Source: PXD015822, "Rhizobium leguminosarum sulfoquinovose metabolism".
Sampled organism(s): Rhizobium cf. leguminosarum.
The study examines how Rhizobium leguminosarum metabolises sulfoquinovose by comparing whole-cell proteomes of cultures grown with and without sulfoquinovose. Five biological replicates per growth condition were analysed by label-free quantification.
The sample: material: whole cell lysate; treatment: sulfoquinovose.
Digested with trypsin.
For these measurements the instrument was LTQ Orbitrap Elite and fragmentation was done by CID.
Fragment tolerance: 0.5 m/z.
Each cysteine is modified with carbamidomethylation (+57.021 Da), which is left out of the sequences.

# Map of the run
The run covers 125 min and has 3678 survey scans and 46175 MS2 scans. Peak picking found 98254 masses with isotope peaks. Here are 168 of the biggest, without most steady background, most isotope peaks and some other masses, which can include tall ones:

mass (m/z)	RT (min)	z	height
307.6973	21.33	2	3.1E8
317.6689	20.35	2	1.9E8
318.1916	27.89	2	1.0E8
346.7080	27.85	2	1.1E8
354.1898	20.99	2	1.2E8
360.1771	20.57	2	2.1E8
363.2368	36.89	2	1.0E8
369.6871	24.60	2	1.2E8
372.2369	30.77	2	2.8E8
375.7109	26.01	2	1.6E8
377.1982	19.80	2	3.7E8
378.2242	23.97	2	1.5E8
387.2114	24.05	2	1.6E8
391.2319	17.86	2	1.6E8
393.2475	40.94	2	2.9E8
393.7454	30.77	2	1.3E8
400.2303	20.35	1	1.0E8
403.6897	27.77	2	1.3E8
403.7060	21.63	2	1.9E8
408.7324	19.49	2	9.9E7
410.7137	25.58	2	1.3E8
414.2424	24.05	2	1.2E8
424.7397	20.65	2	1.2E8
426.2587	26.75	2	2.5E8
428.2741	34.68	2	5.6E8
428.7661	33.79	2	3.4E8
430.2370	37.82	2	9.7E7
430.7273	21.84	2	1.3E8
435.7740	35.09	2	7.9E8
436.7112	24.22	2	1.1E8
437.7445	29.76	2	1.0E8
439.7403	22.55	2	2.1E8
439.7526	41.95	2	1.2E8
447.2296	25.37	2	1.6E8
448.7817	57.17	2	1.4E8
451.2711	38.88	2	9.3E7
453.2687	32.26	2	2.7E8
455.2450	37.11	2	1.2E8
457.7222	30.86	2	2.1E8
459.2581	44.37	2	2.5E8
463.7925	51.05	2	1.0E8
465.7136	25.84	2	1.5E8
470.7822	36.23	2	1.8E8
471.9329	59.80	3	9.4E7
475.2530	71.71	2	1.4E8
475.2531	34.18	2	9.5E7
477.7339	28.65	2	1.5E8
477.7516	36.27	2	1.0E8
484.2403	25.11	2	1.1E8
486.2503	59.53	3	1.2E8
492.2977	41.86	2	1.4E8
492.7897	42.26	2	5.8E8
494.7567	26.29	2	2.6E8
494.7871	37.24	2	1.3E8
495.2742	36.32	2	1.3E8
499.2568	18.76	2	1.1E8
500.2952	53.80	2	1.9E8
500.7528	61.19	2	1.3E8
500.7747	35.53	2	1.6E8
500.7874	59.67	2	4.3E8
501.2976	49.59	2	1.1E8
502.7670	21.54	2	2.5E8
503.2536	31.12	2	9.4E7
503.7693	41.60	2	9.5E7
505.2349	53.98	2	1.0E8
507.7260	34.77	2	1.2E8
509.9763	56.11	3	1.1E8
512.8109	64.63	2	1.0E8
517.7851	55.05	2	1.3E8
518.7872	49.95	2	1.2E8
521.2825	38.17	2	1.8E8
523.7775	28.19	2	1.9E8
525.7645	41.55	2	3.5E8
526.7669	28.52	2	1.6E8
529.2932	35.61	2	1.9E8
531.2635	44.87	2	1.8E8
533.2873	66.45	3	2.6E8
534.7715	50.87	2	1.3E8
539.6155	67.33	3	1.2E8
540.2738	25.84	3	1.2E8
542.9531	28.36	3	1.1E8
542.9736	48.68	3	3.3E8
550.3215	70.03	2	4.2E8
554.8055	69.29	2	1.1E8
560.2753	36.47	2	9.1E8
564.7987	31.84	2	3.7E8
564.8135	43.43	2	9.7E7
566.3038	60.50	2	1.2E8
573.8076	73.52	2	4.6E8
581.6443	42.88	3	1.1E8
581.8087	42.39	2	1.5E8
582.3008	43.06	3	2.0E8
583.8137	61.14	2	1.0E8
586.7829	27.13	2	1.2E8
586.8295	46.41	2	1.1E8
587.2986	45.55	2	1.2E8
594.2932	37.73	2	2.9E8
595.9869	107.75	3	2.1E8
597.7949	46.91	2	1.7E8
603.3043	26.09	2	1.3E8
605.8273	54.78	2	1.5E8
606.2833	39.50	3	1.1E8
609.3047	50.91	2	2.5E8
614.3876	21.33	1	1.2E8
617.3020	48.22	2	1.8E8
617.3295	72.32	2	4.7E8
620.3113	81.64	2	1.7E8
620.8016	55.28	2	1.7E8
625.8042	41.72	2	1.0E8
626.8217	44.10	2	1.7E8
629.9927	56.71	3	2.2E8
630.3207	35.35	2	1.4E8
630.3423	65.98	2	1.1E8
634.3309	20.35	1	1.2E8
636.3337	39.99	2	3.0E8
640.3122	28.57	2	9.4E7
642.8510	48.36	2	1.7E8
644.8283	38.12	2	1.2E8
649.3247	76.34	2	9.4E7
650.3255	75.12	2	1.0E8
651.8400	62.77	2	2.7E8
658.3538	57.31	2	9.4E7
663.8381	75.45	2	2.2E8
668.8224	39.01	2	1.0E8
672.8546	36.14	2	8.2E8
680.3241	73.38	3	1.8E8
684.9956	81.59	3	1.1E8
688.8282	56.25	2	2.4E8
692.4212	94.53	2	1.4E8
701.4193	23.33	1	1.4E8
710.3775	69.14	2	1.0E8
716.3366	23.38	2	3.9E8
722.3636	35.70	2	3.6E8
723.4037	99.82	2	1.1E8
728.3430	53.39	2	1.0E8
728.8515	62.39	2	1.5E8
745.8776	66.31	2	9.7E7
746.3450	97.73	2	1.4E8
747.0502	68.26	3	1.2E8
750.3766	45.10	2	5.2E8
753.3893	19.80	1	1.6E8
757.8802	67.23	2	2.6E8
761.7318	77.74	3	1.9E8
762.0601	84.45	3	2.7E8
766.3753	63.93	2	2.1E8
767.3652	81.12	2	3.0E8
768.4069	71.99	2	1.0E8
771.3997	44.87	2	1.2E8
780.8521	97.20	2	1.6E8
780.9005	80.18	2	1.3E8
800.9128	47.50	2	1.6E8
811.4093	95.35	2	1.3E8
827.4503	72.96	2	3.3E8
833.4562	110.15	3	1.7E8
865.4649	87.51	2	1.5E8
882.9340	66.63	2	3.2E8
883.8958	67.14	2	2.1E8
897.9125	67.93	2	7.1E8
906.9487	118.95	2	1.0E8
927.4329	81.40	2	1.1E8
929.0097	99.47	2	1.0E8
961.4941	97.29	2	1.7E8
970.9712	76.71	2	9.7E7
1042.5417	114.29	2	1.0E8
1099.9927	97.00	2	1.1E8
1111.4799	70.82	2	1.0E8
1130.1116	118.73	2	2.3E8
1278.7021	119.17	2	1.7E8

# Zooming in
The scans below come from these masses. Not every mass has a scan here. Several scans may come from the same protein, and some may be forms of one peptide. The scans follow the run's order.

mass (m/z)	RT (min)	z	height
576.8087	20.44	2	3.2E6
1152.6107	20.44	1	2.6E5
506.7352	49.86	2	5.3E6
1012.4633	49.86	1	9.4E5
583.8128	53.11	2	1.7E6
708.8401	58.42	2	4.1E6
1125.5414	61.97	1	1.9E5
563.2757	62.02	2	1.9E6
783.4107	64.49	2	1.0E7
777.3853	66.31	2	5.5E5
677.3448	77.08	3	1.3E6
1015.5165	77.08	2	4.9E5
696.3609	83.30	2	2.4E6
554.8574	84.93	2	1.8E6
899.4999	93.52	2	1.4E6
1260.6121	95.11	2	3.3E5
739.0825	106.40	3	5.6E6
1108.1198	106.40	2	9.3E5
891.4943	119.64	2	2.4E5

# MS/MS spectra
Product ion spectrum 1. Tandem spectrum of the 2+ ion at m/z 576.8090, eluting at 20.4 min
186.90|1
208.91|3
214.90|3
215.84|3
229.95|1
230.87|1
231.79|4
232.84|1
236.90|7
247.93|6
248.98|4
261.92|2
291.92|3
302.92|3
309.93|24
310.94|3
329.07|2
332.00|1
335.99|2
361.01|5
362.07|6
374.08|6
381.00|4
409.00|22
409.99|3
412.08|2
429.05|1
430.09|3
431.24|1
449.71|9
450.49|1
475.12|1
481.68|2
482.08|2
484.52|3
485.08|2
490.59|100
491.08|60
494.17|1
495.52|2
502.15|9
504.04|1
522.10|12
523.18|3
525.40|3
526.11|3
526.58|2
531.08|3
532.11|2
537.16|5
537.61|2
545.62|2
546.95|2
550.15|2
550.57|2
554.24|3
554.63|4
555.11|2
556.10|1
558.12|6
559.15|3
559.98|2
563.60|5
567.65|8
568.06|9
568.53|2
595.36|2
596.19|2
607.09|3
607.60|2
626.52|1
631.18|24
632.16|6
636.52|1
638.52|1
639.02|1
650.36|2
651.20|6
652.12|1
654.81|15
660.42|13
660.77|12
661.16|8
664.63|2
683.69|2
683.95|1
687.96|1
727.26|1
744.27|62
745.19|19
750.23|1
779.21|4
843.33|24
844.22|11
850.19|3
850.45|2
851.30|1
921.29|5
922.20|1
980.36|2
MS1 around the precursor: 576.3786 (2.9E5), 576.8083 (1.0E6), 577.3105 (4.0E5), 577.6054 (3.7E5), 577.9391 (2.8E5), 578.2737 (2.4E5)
Identified fragments: 374.08 y4, 502.15 y5 +Q, 631.18 y6 +E, 744.27 y7 +I, 843.33 y8 +V, 980.36 y9 +H, 490.59 y9^2, 526.11 y10^2 +A, 309.93 b3 +TAH, 409.00 b4 +V, 522.10 b5 +I, 651.20 b6 +E, 779.21 b7 +Q, 921.29 b9 +AA, 485.08 y5-NH3, 291.92 b3-H2O, 409.99 b4 isotope, 523.18 b5 isotope, 632.16 y6 isotope, 652.12 b6 isotope, 745.19 y7 isotope, 844.22 y8 isotope, 922.20 b9 isotope
Proposed peptides:
1. TAHVIEQAAGR | 99%
From: Glutamyl-tRNA(Gln) amidotransferase subunit A (gatA, B5ZMJ0, Rhizobium leguminosarum)

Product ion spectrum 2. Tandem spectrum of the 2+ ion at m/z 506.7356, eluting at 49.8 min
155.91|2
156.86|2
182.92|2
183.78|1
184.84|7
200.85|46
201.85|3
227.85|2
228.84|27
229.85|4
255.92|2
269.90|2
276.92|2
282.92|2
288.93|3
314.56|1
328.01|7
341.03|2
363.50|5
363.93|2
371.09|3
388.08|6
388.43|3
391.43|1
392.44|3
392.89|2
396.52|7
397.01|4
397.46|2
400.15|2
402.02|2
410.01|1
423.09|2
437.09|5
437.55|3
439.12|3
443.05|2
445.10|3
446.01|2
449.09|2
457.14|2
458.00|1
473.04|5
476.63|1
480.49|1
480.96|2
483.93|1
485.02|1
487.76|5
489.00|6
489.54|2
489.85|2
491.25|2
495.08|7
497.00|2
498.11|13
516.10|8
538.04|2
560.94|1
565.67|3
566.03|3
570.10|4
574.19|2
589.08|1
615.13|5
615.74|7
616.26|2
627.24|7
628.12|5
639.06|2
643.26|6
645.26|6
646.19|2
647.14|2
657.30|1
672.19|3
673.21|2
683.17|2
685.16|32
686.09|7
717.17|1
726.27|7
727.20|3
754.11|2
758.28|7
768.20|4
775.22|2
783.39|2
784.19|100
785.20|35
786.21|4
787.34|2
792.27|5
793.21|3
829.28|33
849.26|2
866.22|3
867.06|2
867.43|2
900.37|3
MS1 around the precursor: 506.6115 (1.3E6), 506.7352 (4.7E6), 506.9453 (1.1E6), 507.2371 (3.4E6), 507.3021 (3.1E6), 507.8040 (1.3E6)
Identified fragments: 439.12 y3 +YEK, 570.10 y4 +M, 685.16 y5 +D, 784.19 y6 +V, 228.84 b2 +DI, 328.01 b3 +V, 866.22 b7, 200.85 a2, 686.09 y5 isotope, 785.20 y6 isotope, 867.06 b7 isotope
Proposed peptides:
1. DIVDMYEK | 98%
From: Glutamyl-tRNA(Gln) amidotransferase subunit A (gatA, B5ZMJ0, Rhizobium leguminosarum)

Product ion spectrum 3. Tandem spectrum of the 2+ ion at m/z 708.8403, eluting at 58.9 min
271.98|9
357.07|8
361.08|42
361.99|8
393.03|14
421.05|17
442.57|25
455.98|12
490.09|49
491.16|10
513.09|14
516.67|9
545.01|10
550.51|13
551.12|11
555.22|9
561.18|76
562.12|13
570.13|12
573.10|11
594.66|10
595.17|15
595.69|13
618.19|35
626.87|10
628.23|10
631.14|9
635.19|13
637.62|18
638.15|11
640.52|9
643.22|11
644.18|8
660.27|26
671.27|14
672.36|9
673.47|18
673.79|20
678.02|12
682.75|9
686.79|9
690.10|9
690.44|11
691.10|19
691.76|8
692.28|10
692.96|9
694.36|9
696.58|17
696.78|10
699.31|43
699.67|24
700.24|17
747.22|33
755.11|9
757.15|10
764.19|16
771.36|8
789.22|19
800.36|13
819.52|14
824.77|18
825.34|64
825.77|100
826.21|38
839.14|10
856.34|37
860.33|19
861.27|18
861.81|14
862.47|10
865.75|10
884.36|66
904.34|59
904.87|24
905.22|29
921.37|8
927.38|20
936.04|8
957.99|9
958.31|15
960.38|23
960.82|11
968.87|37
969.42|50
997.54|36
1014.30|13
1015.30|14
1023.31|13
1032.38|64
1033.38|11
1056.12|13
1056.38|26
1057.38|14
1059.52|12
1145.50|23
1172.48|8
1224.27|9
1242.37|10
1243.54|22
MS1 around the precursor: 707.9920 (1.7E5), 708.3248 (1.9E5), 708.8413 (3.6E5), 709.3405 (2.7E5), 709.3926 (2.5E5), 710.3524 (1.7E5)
Identified fragments: 361.08 y2 +WR, 490.09 y3 +E, 561.18 y4 +A, 660.27 y5 +V, 789.22 y6 +E, 904.34 y7 +D, 1032.38 y8 +Q, 516.67 y8^2, 1145.50 y9 +L, 271.98 b3 +AAE, 513.09 b5 +LQ, 628.23 b6 +D, 856.34 b8 +EV, 927.38 b9 +A, 1056.38 b10 +E, 643.22 y5-NH3, 699.67 prec-H2O^2, 361.99 y2 isotope, 491.16 y3 isotope, 562.12 y4 isotope, 1033.38 y8 isotope, 1057.38 b10 isotope
Proposed peptides:
1. AAELQDEVAEWR | 99%
From: Amidohydrolase (HFO74_16035, A0AB35FE66, Rhizobium laguerreae)

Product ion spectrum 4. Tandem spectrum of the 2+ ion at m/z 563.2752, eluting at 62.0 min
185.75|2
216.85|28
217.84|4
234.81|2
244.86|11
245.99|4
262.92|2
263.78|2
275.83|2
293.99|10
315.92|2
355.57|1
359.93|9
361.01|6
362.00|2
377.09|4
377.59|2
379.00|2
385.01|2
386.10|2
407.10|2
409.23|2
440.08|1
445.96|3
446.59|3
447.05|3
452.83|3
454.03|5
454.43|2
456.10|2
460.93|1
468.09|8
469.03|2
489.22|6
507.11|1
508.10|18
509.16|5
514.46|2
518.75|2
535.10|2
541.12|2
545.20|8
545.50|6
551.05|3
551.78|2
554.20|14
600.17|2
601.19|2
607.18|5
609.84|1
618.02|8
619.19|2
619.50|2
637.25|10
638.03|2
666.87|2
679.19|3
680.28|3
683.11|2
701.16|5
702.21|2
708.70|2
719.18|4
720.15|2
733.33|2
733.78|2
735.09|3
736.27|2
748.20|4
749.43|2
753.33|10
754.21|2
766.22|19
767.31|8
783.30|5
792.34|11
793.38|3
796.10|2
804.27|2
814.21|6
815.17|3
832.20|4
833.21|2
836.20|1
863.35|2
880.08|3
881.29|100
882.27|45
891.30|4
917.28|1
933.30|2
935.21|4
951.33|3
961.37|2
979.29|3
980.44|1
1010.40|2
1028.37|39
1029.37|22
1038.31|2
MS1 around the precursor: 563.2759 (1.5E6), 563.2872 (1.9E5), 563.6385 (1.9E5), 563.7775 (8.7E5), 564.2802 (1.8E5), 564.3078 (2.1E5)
Identified fragments: 293.99 y2 +FK, 407.10 y3 +L, 508.10 y4 +T, 637.25 y5 +E, 766.22 y6 +E, 881.29 y7 +D, 1028.37 y8 +F, 244.86 b2 +PF, 359.93 b3 +D, 618.02 b5 +EE, 719.18 b6 +T, 832.20 b7 +L, 979.29 b8 +F, 748.20 y6-H2O, 701.16 b6-H2O, 814.21 b7-H2O, 216.85 a2, 951.33 a8, 554.20 prec-H2O^2, 509.16 y4 isotope, 702.21 b6-H2O isotope, 720.15 b6 isotope, 767.31 y6 isotope, 815.17 b7-H2O isotope, 833.21 b7 isotope, 882.27 y7 isotope, 980.44 b8 isotope, 1029.37 y8 isotope
Proposed peptides:
1. PFDEETLFK | 99%
From: Glutamyl-tRNA(Gln) amidotransferase subunit A (gatA, B5ZMJ0, Rhizobium leguminosarum)

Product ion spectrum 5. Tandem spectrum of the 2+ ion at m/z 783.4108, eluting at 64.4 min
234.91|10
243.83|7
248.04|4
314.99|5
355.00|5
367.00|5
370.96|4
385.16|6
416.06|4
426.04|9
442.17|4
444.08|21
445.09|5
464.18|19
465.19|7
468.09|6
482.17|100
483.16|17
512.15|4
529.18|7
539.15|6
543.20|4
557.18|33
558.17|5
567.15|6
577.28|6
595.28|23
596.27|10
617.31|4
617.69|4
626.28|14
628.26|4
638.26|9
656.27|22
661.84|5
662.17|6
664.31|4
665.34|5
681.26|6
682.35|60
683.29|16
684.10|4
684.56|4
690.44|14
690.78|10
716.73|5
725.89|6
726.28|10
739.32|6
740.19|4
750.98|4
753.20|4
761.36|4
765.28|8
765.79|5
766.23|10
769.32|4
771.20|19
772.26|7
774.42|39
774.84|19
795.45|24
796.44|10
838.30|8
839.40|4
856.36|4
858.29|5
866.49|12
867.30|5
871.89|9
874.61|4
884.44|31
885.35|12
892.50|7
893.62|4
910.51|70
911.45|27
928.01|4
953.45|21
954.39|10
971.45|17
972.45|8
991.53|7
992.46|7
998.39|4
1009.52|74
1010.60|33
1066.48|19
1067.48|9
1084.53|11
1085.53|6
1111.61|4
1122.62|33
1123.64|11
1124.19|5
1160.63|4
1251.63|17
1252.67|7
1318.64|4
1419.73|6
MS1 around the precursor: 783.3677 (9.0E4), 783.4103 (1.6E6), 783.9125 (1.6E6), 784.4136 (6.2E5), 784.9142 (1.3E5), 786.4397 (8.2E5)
Identified fragments: 248.04 y2 +TK, 385.16 y3 +H, 482.17 y4 +P, 595.28 y5 +L, 682.35 y6 +S, 795.45 y7 +I, 910.51 y8 +D, 1009.52 y9 +V, 1122.62 y10 +I, 1251.63 y11 +E, 626.28 y11^2, 661.84 y12^2 +A, 690.44 y13^2 +G, 725.89 y14^2 +A, 314.99 b4, 444.08 b5 +E, 557.18 b6 +I, 656.27 b7 +V, 771.20 b8 +D, 884.44 b9 +I, 971.45 b10 +S, 1084.53 b11 +L, 1318.64 b13 +PH, 1419.73 b14 +T, 464.18 y4-H2O, 577.28 y5-H2O, 664.31 y6-H2O, 665.34 y6-NH3, 892.50 y8-H2O, 991.53 y9-H2O, 992.46 y9-NH3, 426.04 b5-H2O, 539.15 b6-H2O, 638.26 b7-H2O, 753.20 b8-H2O, 953.45 b10-H2O, 1066.48 b11-H2O, 416.06 a5, 529.18 a6, 628.26 a7, 856.36 a9, 774.42 prec-H2O^2, 445.09 b5 isotope, 483.16 y4 isotope, 558.17 b6 isotope, 596.27 y5 isotope, 683.29 y6 isotope, 772.26 b8 isotope, 796.44 y7 isotope, 885.35 b9 isotope, 893.62 y8-H2O isotope, 911.45 y8 isotope, 954.39 b10-H2O isotope, 972.45 b10 isotope, 1010.60 y9 isotope, 1067.48 b11-H2O isotope, 1085.53 b11 isotope, 1123.64 y10 isotope, 1252.67 y11 isotope
Proposed peptides:
1. DAGAEIVDISLPHTK | 99%
From: Glutamyl-tRNA(Gln) amidotransferase subunit A (gatA, B5ZMJ0, Rhizobium leguminosarum)

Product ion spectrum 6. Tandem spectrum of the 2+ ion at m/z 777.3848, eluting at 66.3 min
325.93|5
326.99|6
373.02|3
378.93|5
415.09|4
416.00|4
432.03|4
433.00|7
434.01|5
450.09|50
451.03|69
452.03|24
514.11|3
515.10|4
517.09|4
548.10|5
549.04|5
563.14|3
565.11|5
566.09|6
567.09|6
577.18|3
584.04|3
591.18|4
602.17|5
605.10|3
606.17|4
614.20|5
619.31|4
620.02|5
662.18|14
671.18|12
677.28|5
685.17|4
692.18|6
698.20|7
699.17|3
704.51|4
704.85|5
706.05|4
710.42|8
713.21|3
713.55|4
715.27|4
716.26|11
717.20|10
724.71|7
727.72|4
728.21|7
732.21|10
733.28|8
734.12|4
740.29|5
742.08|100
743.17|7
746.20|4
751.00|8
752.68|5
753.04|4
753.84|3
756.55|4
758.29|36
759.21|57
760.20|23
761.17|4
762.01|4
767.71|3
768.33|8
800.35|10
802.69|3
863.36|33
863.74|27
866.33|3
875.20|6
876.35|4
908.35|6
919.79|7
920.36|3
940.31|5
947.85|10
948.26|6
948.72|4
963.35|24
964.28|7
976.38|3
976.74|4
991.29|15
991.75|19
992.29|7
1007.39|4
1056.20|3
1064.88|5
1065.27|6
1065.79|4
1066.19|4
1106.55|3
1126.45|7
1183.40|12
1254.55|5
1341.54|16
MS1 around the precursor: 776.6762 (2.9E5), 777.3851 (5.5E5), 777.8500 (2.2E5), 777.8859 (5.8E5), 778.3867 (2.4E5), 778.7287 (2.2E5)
Identified fragments: 451.03 y3 +YIR, 614.20 y4 +Y, 800.35 y6 +DA, 963.35 y7 +Y, 1126.45 y8 +Y, 1183.40 y9 +G, 1254.55 y10 +A, 1341.54 y11 +S, 671.18 y11^2, 591.18 b6, 940.31 b9 +YDA, 662.18 y11-H2O^2, 768.33 prec-H2O^2, 452.03 y3 isotope, 964.28 y7 isotope
Proposed peptides:
1. VLSAGYYDAYYIR | 99%
From: Glutamyl-tRNA(Gln) amidotransferase subunit A (gatA, B5ZMJ0, Rhizobium leguminosarum)

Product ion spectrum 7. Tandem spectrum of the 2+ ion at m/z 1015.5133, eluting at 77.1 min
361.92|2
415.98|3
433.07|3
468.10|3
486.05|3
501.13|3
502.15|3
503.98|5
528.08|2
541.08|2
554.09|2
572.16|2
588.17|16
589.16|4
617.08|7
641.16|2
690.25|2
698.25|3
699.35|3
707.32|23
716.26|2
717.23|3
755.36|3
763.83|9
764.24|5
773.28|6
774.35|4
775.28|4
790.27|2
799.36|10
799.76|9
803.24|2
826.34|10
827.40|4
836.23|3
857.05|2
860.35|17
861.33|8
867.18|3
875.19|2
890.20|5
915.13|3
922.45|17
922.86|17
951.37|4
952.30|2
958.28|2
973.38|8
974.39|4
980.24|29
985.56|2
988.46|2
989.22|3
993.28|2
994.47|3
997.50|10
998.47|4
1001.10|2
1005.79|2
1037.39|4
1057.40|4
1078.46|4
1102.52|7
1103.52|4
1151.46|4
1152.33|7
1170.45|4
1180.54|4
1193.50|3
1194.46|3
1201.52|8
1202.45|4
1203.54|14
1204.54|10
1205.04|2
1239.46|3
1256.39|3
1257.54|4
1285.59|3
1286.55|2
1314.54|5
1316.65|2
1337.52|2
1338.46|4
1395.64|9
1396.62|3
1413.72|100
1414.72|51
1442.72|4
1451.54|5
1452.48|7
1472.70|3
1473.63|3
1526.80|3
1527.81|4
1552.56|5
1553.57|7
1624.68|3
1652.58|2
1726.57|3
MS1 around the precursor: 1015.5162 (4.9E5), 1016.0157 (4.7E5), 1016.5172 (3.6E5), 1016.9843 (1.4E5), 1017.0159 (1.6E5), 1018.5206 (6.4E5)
Identified fragments: 588.17 y5, 716.26 y6 +K, 773.28 y7 +G, 860.35 y8 +S, 973.38 y9 +I, 1102.52 y10 +E, 1203.54 y11 +T, 1316.65 y12 +L, 1413.72 y13 +P, 707.32 y13^2, 1526.80 y14 +L, 763.83 y14^2, 799.76 y15^2 +A, 922.86 y17^2 +MD, 980.24 y18^2 +D, 433.07 b4, 503.98 b5 +A, 617.08 b6 +L, 1057.40 b10, 1170.45 b11 +I, 1257.54 b12 +S, 1314.54 b13 +G, 1442.72 b14 +K, 1395.64 y13-H2O, 486.05 b5-H2O, 1239.46 b12-H2O, 774.35 y7 isotope, 861.33 y8 isotope, 974.39 y9 isotope, 1103.52 y10 isotope, 1204.54 y11 isotope, 1414.72 y13 isotope, 1527.81 y14 isotope
Proposed peptides:
1. ADMDALPLTEISGKPWASK | 99%
From: Amidohydrolase (HFO74_16035, A0AB35FE66, Rhizobium laguerreae)

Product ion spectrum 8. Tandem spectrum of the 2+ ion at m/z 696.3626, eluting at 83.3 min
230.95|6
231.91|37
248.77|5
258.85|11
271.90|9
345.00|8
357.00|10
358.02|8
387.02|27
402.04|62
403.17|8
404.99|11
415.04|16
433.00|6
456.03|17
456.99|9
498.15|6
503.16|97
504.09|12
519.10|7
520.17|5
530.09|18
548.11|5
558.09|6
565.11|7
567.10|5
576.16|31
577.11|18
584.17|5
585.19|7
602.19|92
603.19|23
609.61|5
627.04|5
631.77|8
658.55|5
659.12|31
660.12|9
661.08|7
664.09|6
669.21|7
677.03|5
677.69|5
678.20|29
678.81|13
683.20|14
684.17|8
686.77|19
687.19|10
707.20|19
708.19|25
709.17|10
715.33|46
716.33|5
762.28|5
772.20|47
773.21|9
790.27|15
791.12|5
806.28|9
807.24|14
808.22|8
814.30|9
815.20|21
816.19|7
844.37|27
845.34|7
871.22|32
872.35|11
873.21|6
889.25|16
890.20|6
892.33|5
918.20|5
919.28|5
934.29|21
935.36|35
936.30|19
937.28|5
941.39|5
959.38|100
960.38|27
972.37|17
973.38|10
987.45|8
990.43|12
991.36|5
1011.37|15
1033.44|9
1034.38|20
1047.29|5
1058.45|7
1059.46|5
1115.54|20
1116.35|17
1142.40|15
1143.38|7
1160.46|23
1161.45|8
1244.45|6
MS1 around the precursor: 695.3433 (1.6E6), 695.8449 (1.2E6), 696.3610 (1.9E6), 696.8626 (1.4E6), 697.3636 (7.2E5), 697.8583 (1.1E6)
Identified fragments: 231.91 y2 +GR, 345.00 y3 +I, 402.04 y4 +G, 503.16 y5 +T, 602.19 y6 +V, 715.33 y7 +I, 844.37 y8 +E, 959.38 y9 +D, 1058.45 y10 +V, 1115.54 y11 +G, 631.77 y12^2 +F, 433.00 b4, 548.11 b5 +D, 677.03 b6 +E, 790.27 b7 +I, 889.25 b8 +V, 990.43 b9 +T, 1047.29 b10 +G, 1160.46 b11 +I, 584.17 y6-H2O, 585.19 y6-NH3, 941.39 y9-H2O, 1244.45 y12-H2O, 415.04 b4-H2O, 530.09 b5-H2O, 659.12 b6-H2O, 772.20 b7-H2O, 871.22 b8-H2O, 972.37 b9-H2O, 1142.40 b11-H2O, 762.28 a7, 687.19 prec-H2O^2, 403.17 y4 isotope, 504.09 y5 isotope, 603.19 y6 isotope, 660.12 b6-H2O isotope, 716.33 y7 isotope, 773.21 b7-H2O isotope, 791.12 b7 isotope, 845.34 y8 isotope, 872.35 b8-H2O isotope, 890.20 b8 isotope, 960.38 y9 isotope, 973.38 b9-H2O isotope, 991.36 b9 isotope, 1059.46 y10 isotope, 1116.35 y11 isotope, 1143.38 b11-H2O isotope, 1161.45 b11 isotope
Proposed peptides:
1. EFGVDEIVTGIGR | 99%
From: Amidohydrolase (HFO74_16035, A0AB35FE66, Rhizobium laguerreae)

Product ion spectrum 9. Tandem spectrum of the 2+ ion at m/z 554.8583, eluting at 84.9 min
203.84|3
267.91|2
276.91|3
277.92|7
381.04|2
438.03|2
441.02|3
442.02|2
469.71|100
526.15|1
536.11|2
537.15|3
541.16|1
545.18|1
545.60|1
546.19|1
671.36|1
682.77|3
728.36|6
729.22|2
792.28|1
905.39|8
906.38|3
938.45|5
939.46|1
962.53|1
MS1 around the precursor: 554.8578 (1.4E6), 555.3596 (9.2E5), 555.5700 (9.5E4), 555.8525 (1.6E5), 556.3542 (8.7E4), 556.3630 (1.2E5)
Identified fragments: 203.84 y2 +GK, 728.36 y7, 938.45 y9 +PL, 469.71 y9^2, 792.28 b8, 905.39 b9 +I, 729.22 y7 isotope, 906.38 b9 isotope, 939.46 y9 isotope
Proposed peptides:
1. GLPLGLQLIGK | 99%
From: Glutamyl-tRNA(Gln) amidotransferase subunit A (gatA, B5ZMJ0, Rhizobium leguminosarum)

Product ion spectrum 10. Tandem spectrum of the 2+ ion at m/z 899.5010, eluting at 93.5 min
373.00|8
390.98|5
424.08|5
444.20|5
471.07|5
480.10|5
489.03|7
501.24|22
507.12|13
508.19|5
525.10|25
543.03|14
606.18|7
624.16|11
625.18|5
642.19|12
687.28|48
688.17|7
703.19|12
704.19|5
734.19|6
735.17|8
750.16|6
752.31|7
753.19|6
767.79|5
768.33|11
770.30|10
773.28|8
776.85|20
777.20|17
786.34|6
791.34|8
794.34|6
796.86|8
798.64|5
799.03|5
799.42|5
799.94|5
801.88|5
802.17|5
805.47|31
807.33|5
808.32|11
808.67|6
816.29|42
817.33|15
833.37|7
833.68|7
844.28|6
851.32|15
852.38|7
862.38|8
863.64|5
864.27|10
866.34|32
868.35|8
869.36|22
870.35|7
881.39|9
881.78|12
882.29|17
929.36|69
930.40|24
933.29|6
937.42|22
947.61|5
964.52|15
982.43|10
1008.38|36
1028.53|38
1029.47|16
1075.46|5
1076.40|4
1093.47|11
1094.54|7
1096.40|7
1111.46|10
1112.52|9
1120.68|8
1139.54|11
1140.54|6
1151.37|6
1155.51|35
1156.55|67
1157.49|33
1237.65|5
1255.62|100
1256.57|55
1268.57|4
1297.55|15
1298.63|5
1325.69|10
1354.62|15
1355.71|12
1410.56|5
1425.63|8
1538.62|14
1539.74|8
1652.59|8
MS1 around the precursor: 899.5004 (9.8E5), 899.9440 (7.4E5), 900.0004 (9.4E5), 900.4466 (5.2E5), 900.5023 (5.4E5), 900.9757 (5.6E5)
Identified fragments: -
Proposed peptides: not identified

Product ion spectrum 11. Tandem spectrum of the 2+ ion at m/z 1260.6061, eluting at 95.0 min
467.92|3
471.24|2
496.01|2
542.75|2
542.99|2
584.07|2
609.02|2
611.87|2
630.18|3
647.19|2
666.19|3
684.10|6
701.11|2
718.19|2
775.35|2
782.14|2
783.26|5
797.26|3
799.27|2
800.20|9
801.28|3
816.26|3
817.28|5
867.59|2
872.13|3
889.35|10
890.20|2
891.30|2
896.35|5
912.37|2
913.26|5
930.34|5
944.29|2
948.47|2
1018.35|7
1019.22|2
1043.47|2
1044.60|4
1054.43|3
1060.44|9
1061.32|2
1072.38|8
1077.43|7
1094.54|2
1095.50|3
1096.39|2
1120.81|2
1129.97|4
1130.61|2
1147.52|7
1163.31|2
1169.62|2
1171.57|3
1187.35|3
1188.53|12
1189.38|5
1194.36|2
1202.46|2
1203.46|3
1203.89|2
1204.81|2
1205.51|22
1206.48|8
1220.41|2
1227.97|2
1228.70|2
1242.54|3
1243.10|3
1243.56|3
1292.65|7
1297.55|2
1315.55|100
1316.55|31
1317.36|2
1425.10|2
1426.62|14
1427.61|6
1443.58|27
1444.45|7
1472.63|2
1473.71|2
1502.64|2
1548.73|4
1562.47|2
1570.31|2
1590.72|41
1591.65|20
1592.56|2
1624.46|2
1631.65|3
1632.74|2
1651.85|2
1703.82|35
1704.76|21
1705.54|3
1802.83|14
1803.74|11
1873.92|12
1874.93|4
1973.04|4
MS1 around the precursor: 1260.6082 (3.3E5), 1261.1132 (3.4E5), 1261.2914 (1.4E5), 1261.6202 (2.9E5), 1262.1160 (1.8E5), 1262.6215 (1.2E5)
Identified fragments: 775.35 y8, 889.35 y10 +GG, 1018.35 y11 +E, 1147.52 y12 +E, 1315.55 y14 +PA, 1443.58 y15 +Q, 1590.72 y16 +F, 1703.82 y17 +I, 1802.83 y18 +V, 1873.92 y19 +A, 1973.04 y20 +V, 1129.97 y23^2 +N(deam)GN, 647.19 b6, 718.19 b7 +A, 817.28 b8 +V, 930.34 b9 +I, 1077.43 b10 +F, 1205.51 b11 +Q, 1502.64 b14 +PAE, 1631.65 b15 +E, 1297.55 y14-H2O, 1426.62 y15-NH3, 630.18 b6-NH3, 799.27 b8-H2O, 800.20 b8-NH3, 912.37 b9-H2O, 1060.44 b10-NH3, 1188.53 b11-NH3, 801.28 b8-NH3 isotope, 890.20 y10 isotope, 1019.22 y11 isotope, 1061.32 b10-NH3 isotope, 1189.38 b11-NH3 isotope, 1206.48 b11 isotope, 1316.55 y14 isotope, 1427.61 y15-NH3 isotope, 1444.45 y15 isotope, 1591.65 y16 isotope, 1632.74 b15 isotope, 1704.76 y17 isotope, 1803.74 y18 isotope, 1874.93 y19 isotope
Proposed peptides:
1. NFN(deam)GNVAVIFQPAEEGGGGGNLMVK | 65%
2. NFNGN(deam)VAVIFQPAEEGGGGGNLMVK | 30%
From: Amidohydrolase (HFO74_16035, A0AB35FE66, Rhizobium laguerreae)

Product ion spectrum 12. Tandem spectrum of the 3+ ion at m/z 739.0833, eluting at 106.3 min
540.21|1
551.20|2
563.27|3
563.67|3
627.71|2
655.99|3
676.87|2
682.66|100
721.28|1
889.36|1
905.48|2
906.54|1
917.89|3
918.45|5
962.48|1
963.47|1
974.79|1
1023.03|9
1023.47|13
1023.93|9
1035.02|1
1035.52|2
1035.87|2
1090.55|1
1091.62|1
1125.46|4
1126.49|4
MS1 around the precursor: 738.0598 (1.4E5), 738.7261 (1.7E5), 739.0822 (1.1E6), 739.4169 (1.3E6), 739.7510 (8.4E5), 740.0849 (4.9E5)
Identified fragments: 1125.46 y9, 563.27 y9^2, 655.99 y11^2 +GK, 918.45 y16^2, 1023.47 y18^2 +PL, 682.66 y18^3, 962.48 b10, 1090.55 b11 +K, 1035.52 b19^2, 963.47 b10 isotope, 1126.49 y9 isotope
Proposed peptides:
1. GLPLGLQLIGKPFDEETLFK | 90%
From: Glutamyl-tRNA(Gln) amidotransferase subunit A (gatA, B5ZMJ0, Rhizobium leguminosarum)

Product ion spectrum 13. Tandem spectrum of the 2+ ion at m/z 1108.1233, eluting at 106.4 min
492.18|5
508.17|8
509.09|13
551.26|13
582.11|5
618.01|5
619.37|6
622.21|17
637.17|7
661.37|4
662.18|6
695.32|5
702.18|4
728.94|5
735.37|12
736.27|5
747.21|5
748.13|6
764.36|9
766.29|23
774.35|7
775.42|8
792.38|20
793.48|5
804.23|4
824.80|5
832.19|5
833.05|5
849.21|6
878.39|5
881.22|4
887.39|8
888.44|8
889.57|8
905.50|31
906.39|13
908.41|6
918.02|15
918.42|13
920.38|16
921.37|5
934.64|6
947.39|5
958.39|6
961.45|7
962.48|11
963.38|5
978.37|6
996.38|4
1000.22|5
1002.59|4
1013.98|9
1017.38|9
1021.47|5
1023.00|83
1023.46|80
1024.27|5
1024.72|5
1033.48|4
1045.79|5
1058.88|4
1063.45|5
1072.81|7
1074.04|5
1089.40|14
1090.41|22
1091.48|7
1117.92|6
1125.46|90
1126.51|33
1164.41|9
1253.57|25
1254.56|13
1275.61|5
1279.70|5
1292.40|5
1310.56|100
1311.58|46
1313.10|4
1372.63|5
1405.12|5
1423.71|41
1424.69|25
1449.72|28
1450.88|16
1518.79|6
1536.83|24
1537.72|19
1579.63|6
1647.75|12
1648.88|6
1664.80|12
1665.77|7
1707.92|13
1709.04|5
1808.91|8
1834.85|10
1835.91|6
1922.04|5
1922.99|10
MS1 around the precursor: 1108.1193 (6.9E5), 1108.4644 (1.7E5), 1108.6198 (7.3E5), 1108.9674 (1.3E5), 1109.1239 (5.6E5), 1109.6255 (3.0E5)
Same neutral mass as scan 12, in a different charge state and at about the same time. Shared peaks include scan 12's b10, y9, y16^2 and y18^2.
Identified fragments: 508.17 y4, 637.17 y5 +E, 766.29 y6 +E, 881.22 y7 +D, 1125.46 y9 +PF, 1253.57 y10 +K, 1310.56 y11 +G, 1423.71 y12 +I, 1536.83 y13 +L, 1664.80 y14 +Q, 889.57 y15^2 +L, 1834.85 y16 +G, 918.02 y16^2, 1023.00 y18^2 +PL, 551.26 b6, 792.38 b8 +QL, 905.50 b9 +I, 962.48 b10 +G, 1449.72 b14, 1707.92 b16 +EE, 1808.91 b17 +T, 1922.04 b18 +L, 1518.79 y13-H2O, 1647.75 y14-NH3, 1013.98 y18-H2O^2, 661.37 b7-H2O, 774.35 b8-H2O, 775.42 b8-NH3, 887.39 b9-H2O, 764.36 a8, 793.48 b8 isotope, 906.39 b9 isotope, 963.38 b10 isotope, 1126.51 y9 isotope, 1254.56 y10 isotope, 1311.58 y11 isotope, 1424.69 y12 isotope, 1450.88 b14 isotope, 1537.72 y13 isotope, 1648.88 y14-NH3 isotope, 1665.77 y14 isotope, 1709.04 b16 isotope, 1835.91 y16 isotope
Proposed peptides:
1. GLPLGLQLIGKPFDEETLFK | 99%
From: Glutamyl-tRNA(Gln) amidotransferase subunit A (gatA, B5ZMJ0, Rhizobium leguminosarum)

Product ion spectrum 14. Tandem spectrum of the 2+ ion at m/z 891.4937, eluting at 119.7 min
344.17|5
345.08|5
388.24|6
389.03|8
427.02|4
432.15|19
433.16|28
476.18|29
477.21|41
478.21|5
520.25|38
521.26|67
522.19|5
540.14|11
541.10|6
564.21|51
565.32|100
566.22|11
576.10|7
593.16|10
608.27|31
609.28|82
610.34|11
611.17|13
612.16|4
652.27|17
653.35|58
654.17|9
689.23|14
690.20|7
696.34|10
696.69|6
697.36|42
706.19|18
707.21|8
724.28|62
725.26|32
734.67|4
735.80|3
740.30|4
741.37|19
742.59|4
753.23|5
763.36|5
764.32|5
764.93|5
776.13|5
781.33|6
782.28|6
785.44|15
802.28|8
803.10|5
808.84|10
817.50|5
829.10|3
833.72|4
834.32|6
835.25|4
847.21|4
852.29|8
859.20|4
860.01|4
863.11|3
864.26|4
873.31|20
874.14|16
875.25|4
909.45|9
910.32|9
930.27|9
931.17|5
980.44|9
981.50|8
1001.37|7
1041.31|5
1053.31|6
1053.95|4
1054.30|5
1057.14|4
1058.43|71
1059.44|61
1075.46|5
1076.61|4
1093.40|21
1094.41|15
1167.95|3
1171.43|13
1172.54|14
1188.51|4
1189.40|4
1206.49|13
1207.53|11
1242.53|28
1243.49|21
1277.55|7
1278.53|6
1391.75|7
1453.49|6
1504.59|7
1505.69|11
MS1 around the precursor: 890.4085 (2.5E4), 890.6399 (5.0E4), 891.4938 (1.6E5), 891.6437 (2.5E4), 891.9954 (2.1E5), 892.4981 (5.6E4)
Identified fragments: 576.10 y5, 689.23 y6 +I, 802.28 y7 +I, 930.27 y8 +Q, 1001.37 y9 +A, 1058.43 y10 +G, 1171.43 y11 +I, 1242.53 y12 +A, 427.02 b4, 540.14 b5 +I, 611.17 b6 +A, 724.28 b7 +I, 781.33 b8 +G, 852.29 b9 +A, 980.44 b10 +Q, 1093.40 b11 +I, 1206.49 b12 +I, 1277.55 b13 +A, 1391.75 b14 +N, 785.44 y7-NH3, 593.16 b6-H2O, 706.19 b7-H2O, 763.36 b8-H2O, 834.32 b9-H2O, 1075.46 b11-H2O, 1188.51 b12-H2O, 696.34 a7, 612.16 b6 isotope, 690.20 y6 isotope, 707.21 b7-H2O isotope, 725.26 b7 isotope, 803.10 y7 isotope, 835.25 b9-H2O isotope, 931.17 y8 isotope, 1094.41 b11 isotope, 1207.53 b12 isotope, 1243.49 y12 isotope, 1278.53 b13 isotope
Proposed peptides:
1. TIDPIAIGAQIIANLQM | 99%
From: Amidohydrolase (HFO74_16035, A0AB35FE66, Rhizobium laguerreae)

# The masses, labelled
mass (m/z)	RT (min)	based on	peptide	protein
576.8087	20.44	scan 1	TAHVIEQAAGR	gatA
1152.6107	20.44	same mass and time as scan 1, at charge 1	TAHVIEQAAGR	gatA
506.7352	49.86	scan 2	DIVDMYEK	gatA
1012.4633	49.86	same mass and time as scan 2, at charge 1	DIVDMYEK	gatA
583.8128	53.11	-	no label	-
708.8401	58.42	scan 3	AAELQDEVAEWR	Amidohydrolase (A0AB35FE66)
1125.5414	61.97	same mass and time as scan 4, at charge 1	PFDEETLFK	gatA
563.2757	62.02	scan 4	PFDEETLFK	gatA
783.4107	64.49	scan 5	DAGAEIVDISLPHTK	gatA
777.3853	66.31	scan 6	VLSAGYYDAYYIR	gatA
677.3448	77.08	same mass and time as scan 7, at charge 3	ADMDALPLTEISGKPWASK	Amidohydrolase (A0AB35FE66)
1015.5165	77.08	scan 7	ADMDALPLTEISGKPWASK	Amidohydrolase (A0AB35FE66)
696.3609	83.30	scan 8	EFGVDEIVTGIGR	Amidohydrolase (A0AB35FE66)
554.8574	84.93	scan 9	GLPLGLQLIGK	gatA
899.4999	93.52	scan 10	no label	-
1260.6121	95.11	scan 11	NFN(deam)GNVAVIFQPAEEGGGGGNLMVK (site uncertain)	Amidohydrolase (A0AB35FE66)
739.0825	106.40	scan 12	GLPLGLQLIGKPFDEETLFK	gatA
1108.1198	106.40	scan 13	GLPLGLQLIGKPFDEETLFK	gatA
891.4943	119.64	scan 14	TIDPIAIGAQIIANLQM	Amidohydrolase (A0AB35FE66)

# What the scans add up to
- Scans 1, 2, 4, 5, 6, 9, 12 and 13: 7 peptides of Glutamyl-tRNA(Gln) amidotransferase subunit A (gatA, B5ZMJ0, Rhizobium leguminosarum). These scans cover residues 294-308, 342-349, 369-381 and 456-486 of its 493 residues.
- Scans 3, 7, 8, 11 and 14: 5 peptides of Amidohydrolase (HFO74_16035, A0AB35FE66, Rhizobium laguerreae). These scans cover residues 7-18, 44-56, 77-95, 124-148 and 205-221 of its 387 residues.